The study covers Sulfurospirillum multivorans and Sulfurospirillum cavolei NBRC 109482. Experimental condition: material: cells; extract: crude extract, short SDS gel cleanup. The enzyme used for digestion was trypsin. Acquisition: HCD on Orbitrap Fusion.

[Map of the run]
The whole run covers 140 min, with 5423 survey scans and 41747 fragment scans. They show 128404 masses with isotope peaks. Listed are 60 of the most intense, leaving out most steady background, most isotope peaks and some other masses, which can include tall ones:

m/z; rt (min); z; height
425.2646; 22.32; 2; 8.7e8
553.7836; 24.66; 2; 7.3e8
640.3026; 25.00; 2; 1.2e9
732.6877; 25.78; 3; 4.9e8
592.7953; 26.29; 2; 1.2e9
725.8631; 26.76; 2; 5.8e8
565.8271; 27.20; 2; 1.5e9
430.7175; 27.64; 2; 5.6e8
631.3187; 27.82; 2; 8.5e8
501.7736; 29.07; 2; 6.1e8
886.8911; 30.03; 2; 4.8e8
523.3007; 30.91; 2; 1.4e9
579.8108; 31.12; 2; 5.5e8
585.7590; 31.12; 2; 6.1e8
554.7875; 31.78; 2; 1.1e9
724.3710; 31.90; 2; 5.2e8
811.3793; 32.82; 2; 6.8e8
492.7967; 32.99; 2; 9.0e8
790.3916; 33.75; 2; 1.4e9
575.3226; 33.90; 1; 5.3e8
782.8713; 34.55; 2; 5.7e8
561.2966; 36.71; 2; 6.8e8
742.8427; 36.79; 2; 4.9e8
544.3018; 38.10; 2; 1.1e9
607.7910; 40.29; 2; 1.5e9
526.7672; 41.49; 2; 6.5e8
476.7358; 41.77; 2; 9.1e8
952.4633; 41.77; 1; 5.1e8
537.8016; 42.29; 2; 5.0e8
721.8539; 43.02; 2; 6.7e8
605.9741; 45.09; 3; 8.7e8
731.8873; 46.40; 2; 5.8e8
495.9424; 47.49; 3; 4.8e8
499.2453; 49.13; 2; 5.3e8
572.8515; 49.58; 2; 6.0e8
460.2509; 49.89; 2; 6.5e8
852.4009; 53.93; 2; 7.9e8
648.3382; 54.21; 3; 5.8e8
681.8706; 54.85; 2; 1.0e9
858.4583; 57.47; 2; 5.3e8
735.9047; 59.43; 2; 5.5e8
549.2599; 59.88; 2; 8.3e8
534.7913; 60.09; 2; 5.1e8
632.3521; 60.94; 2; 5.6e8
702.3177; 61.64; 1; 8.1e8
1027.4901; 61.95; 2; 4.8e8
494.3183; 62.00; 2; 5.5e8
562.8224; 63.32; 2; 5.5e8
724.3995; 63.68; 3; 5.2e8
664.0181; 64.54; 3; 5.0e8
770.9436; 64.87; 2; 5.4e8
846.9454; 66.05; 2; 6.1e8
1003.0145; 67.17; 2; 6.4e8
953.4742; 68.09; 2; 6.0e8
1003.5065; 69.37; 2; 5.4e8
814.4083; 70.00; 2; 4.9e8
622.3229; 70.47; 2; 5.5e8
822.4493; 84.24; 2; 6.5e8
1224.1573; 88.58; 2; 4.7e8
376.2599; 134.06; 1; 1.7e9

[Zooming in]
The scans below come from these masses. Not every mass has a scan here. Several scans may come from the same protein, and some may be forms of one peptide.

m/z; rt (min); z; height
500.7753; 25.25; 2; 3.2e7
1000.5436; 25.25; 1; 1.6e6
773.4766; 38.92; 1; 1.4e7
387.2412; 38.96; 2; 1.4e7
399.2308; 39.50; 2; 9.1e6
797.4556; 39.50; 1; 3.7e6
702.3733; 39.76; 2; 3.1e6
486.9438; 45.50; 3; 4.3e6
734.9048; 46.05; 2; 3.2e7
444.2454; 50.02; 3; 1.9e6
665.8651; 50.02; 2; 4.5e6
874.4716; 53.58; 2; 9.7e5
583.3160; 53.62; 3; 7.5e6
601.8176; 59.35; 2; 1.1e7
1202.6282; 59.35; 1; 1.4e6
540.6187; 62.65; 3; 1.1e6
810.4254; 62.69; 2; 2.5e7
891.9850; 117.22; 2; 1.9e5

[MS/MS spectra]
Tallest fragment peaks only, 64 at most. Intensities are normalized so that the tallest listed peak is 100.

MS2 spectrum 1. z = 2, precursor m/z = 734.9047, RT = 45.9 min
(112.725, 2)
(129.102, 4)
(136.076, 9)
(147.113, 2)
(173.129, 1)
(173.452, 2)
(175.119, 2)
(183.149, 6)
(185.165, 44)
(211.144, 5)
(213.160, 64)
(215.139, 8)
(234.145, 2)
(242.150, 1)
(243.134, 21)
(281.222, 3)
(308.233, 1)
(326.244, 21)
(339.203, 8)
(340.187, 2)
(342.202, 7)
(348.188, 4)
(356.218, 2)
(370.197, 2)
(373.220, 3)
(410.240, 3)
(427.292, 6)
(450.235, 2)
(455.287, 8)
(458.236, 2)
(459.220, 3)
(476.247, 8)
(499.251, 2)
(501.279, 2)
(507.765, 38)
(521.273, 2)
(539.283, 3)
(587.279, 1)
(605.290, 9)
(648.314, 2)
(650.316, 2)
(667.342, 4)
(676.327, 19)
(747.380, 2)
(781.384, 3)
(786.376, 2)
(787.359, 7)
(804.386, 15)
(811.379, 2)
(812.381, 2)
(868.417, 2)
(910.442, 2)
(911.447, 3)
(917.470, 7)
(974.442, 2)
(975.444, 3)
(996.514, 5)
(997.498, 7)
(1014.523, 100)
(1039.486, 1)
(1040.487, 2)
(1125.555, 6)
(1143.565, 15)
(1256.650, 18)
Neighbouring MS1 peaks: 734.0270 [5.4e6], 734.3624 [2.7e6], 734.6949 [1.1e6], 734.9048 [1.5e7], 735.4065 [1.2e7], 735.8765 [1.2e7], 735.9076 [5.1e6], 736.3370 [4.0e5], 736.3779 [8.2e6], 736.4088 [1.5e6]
Peak annotations:
y1 +K	147.113
y2 +S	234.145
y3 +N	348.188
y4 +Q	476.247
y5 +E	605.290
y6 +A	676.327
y7 +Q	804.386
y8 +L	917.470
y9 +P	1014.523
y9^2	507.765
y10 +E	1143.565
y11 +L	1256.650
b2 +LV	213.160
b3 +L	326.244
b4 +E	455.287
y1-18	129.102
y4-18	458.236
y4-17	459.220
y5-18	587.279
y7-18	786.376
y7-17	787.359
y8-18^2	450.235
y9-18	996.514
y9-17	997.498
y9-17^2	499.251
y10-18	1125.555
b3-18	308.233
a2	185.165
a4	427.292
int PL-28	183.149
int PL	211.144
int LE-28	215.139
int LQ	242.150
int LE	243.134
int PLQ	339.203
int LEP	340.187
int VLE	342.202
int PLQA	410.240
int PLQAE	539.283
int PLQAEQ	667.342
Putative peptide: LVLEPLQAEQNSK
Estimated confidence: 99%
Source protein: Serine--tRNA ligase (serS, A0AA86DYW1)

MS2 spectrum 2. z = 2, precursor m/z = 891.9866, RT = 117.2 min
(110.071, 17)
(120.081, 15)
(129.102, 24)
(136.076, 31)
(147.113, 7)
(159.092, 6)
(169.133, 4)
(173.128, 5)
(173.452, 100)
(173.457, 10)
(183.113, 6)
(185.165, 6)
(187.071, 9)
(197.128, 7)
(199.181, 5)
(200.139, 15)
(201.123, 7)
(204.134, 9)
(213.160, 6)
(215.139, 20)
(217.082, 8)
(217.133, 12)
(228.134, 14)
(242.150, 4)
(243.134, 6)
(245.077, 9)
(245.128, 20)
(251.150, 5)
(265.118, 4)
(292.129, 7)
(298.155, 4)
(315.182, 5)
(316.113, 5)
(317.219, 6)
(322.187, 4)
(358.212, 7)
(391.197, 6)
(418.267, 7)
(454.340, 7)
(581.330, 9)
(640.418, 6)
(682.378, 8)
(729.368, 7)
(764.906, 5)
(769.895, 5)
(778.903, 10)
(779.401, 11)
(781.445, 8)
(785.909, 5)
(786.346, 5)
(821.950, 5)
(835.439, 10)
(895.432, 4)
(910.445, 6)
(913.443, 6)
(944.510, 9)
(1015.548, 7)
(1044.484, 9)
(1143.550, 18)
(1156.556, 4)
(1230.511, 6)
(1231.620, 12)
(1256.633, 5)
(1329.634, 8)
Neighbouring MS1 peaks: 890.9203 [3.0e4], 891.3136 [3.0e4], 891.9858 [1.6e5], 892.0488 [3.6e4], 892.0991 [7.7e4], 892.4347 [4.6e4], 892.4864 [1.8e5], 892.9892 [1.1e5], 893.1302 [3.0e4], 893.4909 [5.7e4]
Peak annotations:
y1 +K	147.113
y10	1143.550
y11 +L	1256.633
b3 +SAR	315.182
b6 +LVL	640.418
y1-18	129.102
b3-17	298.155
b11-17^2	581.330
Putative peptide: SARLVLEPLQAEQNSK
Estimated confidence: 45%
Source protein: Serine--tRNA ligase (serS, A0AA86DYW1), if the peptide is right

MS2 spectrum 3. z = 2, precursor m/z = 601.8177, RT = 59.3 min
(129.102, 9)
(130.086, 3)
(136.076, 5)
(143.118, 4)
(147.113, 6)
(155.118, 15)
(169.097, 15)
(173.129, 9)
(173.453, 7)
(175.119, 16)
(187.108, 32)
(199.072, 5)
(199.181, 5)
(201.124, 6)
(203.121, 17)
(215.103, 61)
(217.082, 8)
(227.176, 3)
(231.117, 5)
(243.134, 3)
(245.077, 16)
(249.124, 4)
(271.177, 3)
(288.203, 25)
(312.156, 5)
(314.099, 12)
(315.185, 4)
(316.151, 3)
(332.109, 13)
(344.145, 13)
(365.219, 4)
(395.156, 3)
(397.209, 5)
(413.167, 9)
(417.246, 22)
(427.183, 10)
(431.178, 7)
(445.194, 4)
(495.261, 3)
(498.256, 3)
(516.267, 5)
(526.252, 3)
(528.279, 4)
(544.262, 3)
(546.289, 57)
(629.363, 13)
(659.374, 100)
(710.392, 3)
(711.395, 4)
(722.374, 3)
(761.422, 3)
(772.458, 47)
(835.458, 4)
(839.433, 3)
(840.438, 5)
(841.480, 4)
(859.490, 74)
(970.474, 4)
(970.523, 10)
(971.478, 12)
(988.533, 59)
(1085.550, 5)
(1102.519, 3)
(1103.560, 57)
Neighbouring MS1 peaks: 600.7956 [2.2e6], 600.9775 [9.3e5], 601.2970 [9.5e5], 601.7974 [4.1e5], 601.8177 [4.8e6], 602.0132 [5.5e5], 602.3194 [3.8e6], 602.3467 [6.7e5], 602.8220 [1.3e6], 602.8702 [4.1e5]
Peak annotations:
y1 +R	175.119
y2 +L	288.203
y3 +E	417.246
y4 +E	546.289
y5 +L	659.374
y6 +L	772.458
y7 +S	859.490
y8 +E	988.533
y9 +D	1103.560
b2 +VD	215.103
b3 +E	344.145
b4 +S	431.178
b5 +L	544.262
y2-17	271.177
y4-18	528.279
y7-18	841.480
y8-18	970.523
y9-18	1085.550
b4-18	413.167
b5-18	526.252
a2	187.108
a3	316.151
a5	516.267
int SL-28	173.129
int ES-18	199.072
int LL-28	199.181
int SL	201.124
int ES	217.082
int LL	227.176
int LE	243.134
int DE	245.077
int DES-18	314.099
int DES	332.109
int DESL	445.194
Putative peptide: VDESLLEELR
Estimated confidence: 99%
Source protein: Serine--tRNA ligase (serS, A0AA86DYW1)

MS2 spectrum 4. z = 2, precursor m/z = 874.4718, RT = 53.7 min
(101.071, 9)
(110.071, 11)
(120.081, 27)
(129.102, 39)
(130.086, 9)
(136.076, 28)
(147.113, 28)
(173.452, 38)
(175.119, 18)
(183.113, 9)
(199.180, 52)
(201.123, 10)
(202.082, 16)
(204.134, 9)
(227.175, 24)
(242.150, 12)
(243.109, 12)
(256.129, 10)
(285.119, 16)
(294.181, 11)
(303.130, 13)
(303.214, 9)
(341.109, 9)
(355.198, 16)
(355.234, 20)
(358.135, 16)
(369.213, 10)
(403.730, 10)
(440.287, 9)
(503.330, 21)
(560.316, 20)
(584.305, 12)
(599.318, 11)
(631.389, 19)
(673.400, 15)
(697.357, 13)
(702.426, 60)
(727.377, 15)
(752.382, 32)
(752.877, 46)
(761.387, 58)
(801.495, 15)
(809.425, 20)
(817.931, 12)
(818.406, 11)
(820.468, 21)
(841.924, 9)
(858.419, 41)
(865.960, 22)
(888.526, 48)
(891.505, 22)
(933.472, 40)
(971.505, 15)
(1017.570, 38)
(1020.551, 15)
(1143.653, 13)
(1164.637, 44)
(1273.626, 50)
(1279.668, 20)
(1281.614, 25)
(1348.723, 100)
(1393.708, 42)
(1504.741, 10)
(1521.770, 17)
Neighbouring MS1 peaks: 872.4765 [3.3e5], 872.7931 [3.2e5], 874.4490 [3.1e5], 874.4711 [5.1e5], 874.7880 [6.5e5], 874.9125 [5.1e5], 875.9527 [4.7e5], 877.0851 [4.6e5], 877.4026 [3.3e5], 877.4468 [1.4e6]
Peak annotations:
y1 +K	147.113
y2 +R	303.214
y4 +SL	503.330
y5 +Q	631.389
y6 +A	702.426
y7 +V	801.495
y8 +S	888.526
y9 +E	1017.570
y10 +F	1164.637
y11 +D	1279.668
y12 +N	1393.708
y12^2	697.357
y13 +Q	1521.770
y13^2	761.387
y14^2 +I	817.931
b2 +LI	227.175
b3 +Q	355.234
b5 +ND	584.305
y1-18	129.102
y1-17	130.086
y13-17	1504.741
y13-18^2	752.382
y13-17^2	752.877
a2	199.180
prec-17^2	865.960
int SL-18	183.113
int SL	201.123
int IQ	242.150
int QN	243.109
int QND	358.135
immonium Q	101.071
immonium F	120.081
Putative peptide: LIQNDFESVAQSLRK
Estimated confidence: 99%
Source protein: Serine--tRNA ligase (serS, A0AA86DYW1)

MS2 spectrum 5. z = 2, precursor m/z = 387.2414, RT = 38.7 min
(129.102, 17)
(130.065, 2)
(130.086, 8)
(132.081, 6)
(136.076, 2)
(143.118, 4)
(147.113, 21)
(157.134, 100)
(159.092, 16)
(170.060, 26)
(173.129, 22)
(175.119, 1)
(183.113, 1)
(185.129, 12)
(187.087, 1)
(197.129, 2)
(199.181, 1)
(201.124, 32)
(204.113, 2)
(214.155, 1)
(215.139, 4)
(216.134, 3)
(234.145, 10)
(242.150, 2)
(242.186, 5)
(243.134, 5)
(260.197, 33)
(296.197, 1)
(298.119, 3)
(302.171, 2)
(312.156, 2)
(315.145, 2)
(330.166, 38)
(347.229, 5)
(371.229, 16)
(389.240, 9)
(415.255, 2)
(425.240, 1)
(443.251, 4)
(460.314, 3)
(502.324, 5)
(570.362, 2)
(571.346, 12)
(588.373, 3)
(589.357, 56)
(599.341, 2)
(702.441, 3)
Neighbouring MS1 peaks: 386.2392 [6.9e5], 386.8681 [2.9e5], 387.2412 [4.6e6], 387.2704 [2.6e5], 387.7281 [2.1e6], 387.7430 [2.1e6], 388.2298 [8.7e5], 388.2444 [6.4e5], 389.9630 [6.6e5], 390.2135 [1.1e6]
Peak annotations:
y1 +K	147.113
y2 +L	260.197
y3 +E	389.240
y4 +L	502.324
y5 +S	589.357
y6 +I	702.441
b2 +AI	185.129
y1-18	129.102
y1-17	130.086
y2-18	242.186
y3-18	371.229
y5-18	571.346
a2	157.134
int IS-28	173.129
int IS-18	183.113
int IS	201.124
int LE-28	215.139
int LE	243.134
int SLE-18	312.156
int SLE	330.166
int ISLE	443.251
Putative peptide: AISLELK
Estimated confidence: 99%
Source protein: Serine--tRNA ligase (serS, A0AA86DYW1)

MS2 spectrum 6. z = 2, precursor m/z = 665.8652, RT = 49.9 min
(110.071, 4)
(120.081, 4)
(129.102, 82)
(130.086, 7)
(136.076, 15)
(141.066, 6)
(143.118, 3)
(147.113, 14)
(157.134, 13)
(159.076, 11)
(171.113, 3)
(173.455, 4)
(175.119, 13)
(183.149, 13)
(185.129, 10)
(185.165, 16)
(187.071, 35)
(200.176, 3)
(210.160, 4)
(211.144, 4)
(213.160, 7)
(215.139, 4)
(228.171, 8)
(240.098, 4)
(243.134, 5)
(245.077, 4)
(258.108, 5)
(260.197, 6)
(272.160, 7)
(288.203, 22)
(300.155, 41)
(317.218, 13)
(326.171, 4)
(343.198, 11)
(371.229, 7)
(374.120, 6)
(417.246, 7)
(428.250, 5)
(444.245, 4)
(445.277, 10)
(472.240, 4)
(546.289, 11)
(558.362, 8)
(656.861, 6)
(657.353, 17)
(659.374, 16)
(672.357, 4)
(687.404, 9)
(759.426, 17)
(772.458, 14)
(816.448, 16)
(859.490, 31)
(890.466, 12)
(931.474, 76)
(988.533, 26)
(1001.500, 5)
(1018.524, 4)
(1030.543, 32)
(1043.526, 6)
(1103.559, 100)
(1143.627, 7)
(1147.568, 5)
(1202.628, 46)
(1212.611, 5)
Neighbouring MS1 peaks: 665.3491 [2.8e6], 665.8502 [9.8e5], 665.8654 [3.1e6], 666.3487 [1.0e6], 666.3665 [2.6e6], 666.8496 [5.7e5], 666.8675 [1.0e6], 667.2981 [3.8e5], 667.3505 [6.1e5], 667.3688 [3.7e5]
Against scan 3, the neutral mass is about 128.10 Da heavier. The peaks in common include that scan's y2, y3, y4, y5, y6, y7, y8 and y9. Shifted by that mass: scan 3's b2 to 343.198 (b3 here), b3 to 472.240 (b4 here), b5 to 672.357 (b6 here).
Peak annotations:
y1 +R	175.119
y2 +L	288.203
y3 +E	417.246
y4 +E	546.289
y5 +L	659.374
y6 +L	772.458
y7 +S	859.490
y8 +E	988.533
y9 +D	1103.559
y10 +V	1202.628
b2 +KV	228.171
b3 +D	343.198
b4 +E	472.240
b6 +SL	672.357
b9 +LEE	1043.526
b2-18	210.160
b2-17	211.144
b3-17	326.171
a2	200.176
a4	444.245
prec-18^2	656.861
prec-17^2	657.353
Putative peptide: KVDESLLEELR
Estimated confidence: 99%
Source protein: Serine--tRNA ligase (serS, A0AA86DYW1)
Looks chimeric with: ALEQMGAEIEIK, 2+, precursor 666.35. Ions: y1 147.113, b2 185.129, y2 260.197, y7 759.426, y8 890.466, y9 1018.524, y10 1147.568

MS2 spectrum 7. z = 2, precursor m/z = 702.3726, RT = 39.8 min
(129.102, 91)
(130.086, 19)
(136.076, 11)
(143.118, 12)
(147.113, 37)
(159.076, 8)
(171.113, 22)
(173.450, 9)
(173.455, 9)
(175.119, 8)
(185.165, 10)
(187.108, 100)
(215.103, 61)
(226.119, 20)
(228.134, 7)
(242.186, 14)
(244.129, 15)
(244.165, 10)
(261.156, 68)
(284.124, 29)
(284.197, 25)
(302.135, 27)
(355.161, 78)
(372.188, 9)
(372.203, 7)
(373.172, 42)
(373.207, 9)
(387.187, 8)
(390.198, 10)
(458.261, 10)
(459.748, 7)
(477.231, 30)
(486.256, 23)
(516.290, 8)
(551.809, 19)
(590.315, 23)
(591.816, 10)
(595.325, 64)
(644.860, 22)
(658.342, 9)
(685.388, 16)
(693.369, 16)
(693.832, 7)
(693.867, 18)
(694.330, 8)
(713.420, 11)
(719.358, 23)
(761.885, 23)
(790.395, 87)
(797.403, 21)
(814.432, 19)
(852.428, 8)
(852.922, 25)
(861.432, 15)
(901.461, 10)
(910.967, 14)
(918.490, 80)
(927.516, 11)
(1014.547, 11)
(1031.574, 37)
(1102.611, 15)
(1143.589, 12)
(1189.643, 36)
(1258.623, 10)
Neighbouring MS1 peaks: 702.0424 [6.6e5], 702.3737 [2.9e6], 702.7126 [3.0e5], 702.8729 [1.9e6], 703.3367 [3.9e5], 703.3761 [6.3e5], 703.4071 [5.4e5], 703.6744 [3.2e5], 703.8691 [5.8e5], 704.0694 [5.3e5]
Peak annotations:
y1 +K	147.113
y2 +N	261.156
y3 +E	390.198
y4 +S	477.231
y5 +L	590.315
y6 +E	719.358
y7 +A	790.395
y8 +K	918.490
y8^2	459.748
y9 +L	1031.574
y9^2	516.290
y10 +A	1102.611
y10^2	551.809
y11 +S	1189.643
y11^2	595.325
y12^2 +V	644.860
b2 +DV	215.103
b3 +S	302.135
b4 +A	373.172
b5 +L	486.256
b7 +KA	685.388
b8 +E	814.432
b9 +L	927.516
b10 +S	1014.547
b11 +E	1143.589
y1-18	129.102
y1-17	130.086
y2-17	244.129
y3-18	372.188
y7-17^2	387.187
y8-17	901.461
b3-18	284.124
b4-18	355.161
b8-17	797.403
a2	187.108
a5	458.261
prec-18^2	693.369
int SA	159.076
int LK	242.186
prec-18^2 13C	693.867
Putative peptide: DVSALKAELSENK
Estimated confidence: 99%
Source protein: Serine--tRNA ligase (serS, A0AA86DYW1)

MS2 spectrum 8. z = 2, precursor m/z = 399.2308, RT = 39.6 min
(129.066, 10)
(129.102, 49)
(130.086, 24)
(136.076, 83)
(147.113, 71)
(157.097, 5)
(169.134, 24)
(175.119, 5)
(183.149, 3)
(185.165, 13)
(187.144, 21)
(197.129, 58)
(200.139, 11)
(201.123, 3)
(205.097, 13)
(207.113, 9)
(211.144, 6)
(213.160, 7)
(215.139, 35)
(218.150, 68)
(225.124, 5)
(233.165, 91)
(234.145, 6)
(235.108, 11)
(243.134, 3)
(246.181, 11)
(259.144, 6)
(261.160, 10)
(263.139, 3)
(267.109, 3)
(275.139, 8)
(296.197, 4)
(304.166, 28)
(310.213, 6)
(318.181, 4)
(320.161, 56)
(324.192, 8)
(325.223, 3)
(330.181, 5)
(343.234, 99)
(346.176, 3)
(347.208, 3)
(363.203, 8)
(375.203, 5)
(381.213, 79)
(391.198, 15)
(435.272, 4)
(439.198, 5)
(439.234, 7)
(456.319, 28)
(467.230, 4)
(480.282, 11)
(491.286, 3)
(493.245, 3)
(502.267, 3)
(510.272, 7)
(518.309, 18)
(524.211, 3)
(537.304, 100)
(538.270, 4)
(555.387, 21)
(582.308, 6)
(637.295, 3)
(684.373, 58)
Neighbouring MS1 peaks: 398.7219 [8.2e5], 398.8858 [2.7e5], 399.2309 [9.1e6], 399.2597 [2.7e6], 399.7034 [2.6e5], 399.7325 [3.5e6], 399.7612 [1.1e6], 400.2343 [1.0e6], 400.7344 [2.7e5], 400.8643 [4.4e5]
Peak annotations:
y1 +K	147.113
y2 +A	218.150
y3 +Y	381.213
y4 +V	480.282
y5 +G	537.304
y6 +F	684.373
b2 +LF	261.160
b3 +G	318.181
y1-18	129.102
y1-17	130.086
y2-18	200.139
y2-17	201.123
y3-18	363.203
a2	233.165
int GV	157.097
int FG	205.097
int YA-28	207.113
int YA	235.108
int VY	263.139
int FGV	304.166
int GVY	320.161
int GVYA	391.198
int FGVY	467.230
immonium Y	136.076
Putative peptide: LFGVYAK
Estimated confidence: 99%
Source protein: Serine--tRNA ligase (serS, A0AA86DYW1)

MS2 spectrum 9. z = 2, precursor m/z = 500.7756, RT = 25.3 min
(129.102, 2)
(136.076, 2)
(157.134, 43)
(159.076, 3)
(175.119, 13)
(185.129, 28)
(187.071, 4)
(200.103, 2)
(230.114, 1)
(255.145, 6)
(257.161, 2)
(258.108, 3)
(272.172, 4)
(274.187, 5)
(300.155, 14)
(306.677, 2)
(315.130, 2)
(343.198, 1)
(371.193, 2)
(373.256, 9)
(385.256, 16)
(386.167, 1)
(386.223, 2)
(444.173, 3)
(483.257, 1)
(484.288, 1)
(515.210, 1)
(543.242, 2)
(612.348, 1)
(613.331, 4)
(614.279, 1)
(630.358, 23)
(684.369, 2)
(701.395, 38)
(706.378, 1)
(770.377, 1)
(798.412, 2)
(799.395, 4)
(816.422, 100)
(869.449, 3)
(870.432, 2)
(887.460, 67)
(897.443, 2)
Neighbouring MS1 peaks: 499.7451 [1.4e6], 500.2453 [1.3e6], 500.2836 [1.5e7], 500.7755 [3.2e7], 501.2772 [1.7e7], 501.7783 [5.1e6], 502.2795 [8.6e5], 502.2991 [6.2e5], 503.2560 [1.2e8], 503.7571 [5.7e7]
Peak annotations:
y1 +R	175.119
y2 +V	274.187
y3 +V	373.256
y5 +QE	630.358
y6 +A	701.395
y7 +D	816.422
y8 +A	887.460
b2 +IA	185.129
b3 +D	300.155
b4 +A	371.193
y2-17	257.161
y4-18	484.288
y5-18	612.348
y5-17	613.331
y5-18^2	306.677
y6-17	684.369
y7-18	798.412
y7-17	799.395
y8-18	869.449
y8-17	870.432
a2	157.134
a4	343.198
int AD-28	159.076
int AD	187.071
int AQ	200.103
int QE-28	230.114
int QE	258.108
int DAQ	315.130
int ADAQ	386.167
int DAQE	444.173
Putative peptide: IADAQEVVR
Estimated confidence: 99%
Source protein: Serine--tRNA ligase (serS, A0AA86DYW1)

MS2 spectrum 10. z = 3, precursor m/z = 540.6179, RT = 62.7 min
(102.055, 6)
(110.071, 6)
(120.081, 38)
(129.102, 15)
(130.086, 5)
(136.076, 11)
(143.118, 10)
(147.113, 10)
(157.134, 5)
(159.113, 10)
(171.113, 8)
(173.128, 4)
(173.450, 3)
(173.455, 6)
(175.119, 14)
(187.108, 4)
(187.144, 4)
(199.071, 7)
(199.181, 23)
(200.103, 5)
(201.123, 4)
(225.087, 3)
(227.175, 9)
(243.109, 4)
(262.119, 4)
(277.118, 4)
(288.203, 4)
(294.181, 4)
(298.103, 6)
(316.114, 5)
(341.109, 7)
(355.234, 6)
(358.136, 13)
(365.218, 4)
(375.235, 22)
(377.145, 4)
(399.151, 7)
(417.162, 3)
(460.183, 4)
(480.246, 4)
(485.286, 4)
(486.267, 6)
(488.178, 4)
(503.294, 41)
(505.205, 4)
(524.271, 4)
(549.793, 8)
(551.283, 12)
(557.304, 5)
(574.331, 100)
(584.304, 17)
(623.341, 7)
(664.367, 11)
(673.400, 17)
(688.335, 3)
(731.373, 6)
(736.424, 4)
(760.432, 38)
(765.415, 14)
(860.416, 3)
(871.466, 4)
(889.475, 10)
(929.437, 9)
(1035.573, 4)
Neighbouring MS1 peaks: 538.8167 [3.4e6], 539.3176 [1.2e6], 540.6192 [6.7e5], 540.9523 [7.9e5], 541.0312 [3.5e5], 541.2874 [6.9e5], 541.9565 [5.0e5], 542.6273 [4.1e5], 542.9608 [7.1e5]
Relative to scan 4, this peptide measures about 128.10 Da lighter. Shared peaks include that scan's b2, b3 and b5. Shifted by that mass: scan 4's y2 to 175.119 (y1 here), y4 to 375.235 (y3 here), y5 to 503.294 (y4 here), y6 to 574.331 (y5 here), y7 to 673.400 (y6 here).
Peak annotations:
y1 +R	175.119
y2 +L	288.203
y3 +S	375.235
y4 +Q	503.294
y5 +A	574.331
y6 +V	673.400
y7 +S	760.432
y8 +E	889.475
b2 +LI	227.175
b3 +Q	355.234
b5 +ND	584.304
b6 +F	731.373
b7 +E	860.416
y4-18	485.286
y4-17	486.267
y5-17	557.304
y8-18	871.466
y12-18^2	688.335
b8-18	929.437
a2	199.181
int SV-28	159.113
int SL-28	173.128
int SV	187.108
int AQ	200.103
int SL	201.123
int QN	243.109
int FE	277.118
int QND	358.136
int NDF	377.145
int QNDF	505.205
immonium E	102.055
immonium F	120.081
Putative peptide: LIQNDFESVAQSLR
Estimated confidence: 99%
Source protein: Serine--tRNA ligase (serS, A0AA86DYW1)
Looks chimeric with: VAGDKIDLAIVDYVK, 3+, precursor 540.31. Ions: y1 147.113, b2 171.113, y4 524.271, y5 623.341, y6 736.424, y9 1035.573

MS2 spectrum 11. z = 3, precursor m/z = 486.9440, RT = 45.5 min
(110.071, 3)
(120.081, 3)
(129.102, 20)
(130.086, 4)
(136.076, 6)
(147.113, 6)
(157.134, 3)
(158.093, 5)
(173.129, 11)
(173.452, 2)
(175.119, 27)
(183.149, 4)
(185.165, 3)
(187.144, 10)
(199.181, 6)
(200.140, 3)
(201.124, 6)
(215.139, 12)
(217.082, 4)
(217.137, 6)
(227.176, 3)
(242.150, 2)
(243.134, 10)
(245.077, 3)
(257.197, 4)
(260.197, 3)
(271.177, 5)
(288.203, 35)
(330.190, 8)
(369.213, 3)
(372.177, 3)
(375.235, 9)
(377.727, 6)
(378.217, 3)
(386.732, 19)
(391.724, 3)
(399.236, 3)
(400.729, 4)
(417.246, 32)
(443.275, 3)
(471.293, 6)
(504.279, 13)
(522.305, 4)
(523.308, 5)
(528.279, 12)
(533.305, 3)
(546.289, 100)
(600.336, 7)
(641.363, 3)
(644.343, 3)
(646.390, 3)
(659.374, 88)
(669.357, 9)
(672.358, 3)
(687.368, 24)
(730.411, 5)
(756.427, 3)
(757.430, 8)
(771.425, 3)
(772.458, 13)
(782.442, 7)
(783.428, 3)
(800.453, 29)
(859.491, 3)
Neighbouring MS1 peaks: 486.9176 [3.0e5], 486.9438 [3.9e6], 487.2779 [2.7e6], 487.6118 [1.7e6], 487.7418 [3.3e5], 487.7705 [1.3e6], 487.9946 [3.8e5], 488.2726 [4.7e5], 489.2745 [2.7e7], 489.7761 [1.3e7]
Against scan 6, the neutral mass is about 128.09 Da heavier. Recurring here: that scan's y1, y2, y3, y4, y5, y6 and y7. Moved by the same mass: scan 6's b3 to 471.293 (b4 here), b4 to 600.336 (b5 here), b6 to 800.453 (b7 here).
Peak annotations:
y1 +R	175.119
y2 +L	288.203
y3 +E	417.246
y4 +E	546.289
y5 +L	659.374
y5^2	330.190
y6 +L	772.458
y6^2	386.732
y7 +S	859.491
b2 +KK	257.197
b2^2	129.102
b4 +VD	471.293
b5 +E	600.336
b6 +S	687.368
b7 +L	800.453
b7^2	400.729
y1-17	158.093
y2-17	271.177
y3-18	399.236
y4-18	528.279
y5-18	641.363
y6-18^2	377.727
y6-17^2	378.217
b6-18	669.357
b7-18	782.442
b7-17	783.428
b7-18^2	391.724
int SL-28	173.129
int LL-28	199.181
int SL	201.124
int LE-28	215.139
int ES	217.082
int LL	227.176
int LE	243.134
int DE	245.077
int LEE	372.177
Putative peptide: KKVDESLLEELR
Estimated confidence: 99%
Source protein: Serine--tRNA ligase (serS, A0AA86DYW1)

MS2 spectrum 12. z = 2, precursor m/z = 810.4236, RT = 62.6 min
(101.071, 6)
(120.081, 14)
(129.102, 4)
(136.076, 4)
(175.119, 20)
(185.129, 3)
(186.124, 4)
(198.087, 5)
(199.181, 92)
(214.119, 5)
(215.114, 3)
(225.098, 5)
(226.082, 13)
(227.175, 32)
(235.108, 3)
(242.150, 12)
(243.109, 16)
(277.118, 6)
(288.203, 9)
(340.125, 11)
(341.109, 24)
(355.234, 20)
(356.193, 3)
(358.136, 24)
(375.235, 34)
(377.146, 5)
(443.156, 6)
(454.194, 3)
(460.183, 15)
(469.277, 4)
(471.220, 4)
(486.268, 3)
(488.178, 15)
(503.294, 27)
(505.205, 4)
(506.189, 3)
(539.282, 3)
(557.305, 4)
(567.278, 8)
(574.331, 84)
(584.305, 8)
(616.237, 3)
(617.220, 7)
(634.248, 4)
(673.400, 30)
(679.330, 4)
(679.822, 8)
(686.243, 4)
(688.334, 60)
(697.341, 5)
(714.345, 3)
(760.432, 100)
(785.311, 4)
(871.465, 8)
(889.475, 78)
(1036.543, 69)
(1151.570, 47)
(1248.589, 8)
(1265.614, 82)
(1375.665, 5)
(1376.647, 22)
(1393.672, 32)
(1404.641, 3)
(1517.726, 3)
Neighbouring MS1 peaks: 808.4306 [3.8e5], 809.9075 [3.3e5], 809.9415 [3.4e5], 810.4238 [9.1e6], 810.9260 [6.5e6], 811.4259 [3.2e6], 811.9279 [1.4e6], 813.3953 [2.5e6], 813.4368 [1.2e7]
Same neutral mass as scan 10, in a different charge state and at about the same time. The peaks in common include scan 10's y1, y2, y3, y4, y5, y6, y7 and y8.
Peak annotations:
y1 +R	175.119
y2 +L	288.203
y3 +S	375.235
y4 +Q	503.294
y5 +A	574.331
y6 +V	673.400
y7 +S	760.432
y8 +E	889.475
y9 +F	1036.543
y10 +D	1151.570
y11 +N	1265.614
y12 +Q	1393.672
y12^2	697.341
b2 +LI	227.175
b3 +Q	355.234
b4 +N	469.277
b5 +D	584.305
y4-17	486.268
y5-17	557.305
y8-18	871.465
y11-17	1248.589
y12-18	1375.665
y12-17	1376.647
y12-18^2	688.334
b5-17	567.278
b6-17	714.345
a2	199.181
int QN-28	215.114
int IQ	242.150
int QN	243.109
int FE	277.118
int IQN	356.193
int QND	358.136
int NDF	377.146
int IQND	471.220
int QNDF	505.205
int NDFE	506.189
immonium Q	101.071
immonium F	120.081
Putative peptide: LIQNDFESVAQSLR
Estimated confidence: 99%
Source protein: Serine--tRNA ligase (serS, A0AA86DYW1)

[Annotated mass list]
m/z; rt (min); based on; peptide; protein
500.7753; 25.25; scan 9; IADAQEVVR; serS
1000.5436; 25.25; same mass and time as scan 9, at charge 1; IADAQEVVR; serS
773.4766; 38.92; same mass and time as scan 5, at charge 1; AISLELK; serS
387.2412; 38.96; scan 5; AISLELK; serS
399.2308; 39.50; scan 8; LFGVYAK; serS
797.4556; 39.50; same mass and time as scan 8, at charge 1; LFGVYAK; serS
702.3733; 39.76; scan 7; DVSALKAELSENK; serS
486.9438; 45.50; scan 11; KKVDESLLEELR; serS
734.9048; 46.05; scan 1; LVLEPLQAEQNSK; serS
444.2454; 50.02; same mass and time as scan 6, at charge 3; KVDESLLEELR; serS
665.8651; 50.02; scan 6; KVDESLLEELR; serS
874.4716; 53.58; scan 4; LIQNDFESVAQSLRK; serS
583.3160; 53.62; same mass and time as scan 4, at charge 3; LIQNDFESVAQSLRK; serS
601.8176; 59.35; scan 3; VDESLLEELR; serS
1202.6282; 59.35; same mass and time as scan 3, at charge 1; VDESLLEELR; serS
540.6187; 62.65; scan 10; LIQNDFESVAQSLR; serS
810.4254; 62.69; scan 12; LIQNDFESVAQSLR; serS
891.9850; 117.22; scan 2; SARLVLEPLQAEQNSK (only a guess); serS, if the peptide is right

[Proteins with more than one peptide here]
- Scans 1, 3, 4, 5, 6, 7, 8, 9, 10, 11 and 12: 10 peptides of Serine--tRNA ligase (serS, A0AA86DYW1). These scans cover residues 6-39, 43-55, 58-64, 68-80 and 83-91 of its 414 residues. Scan 2 may belong here too.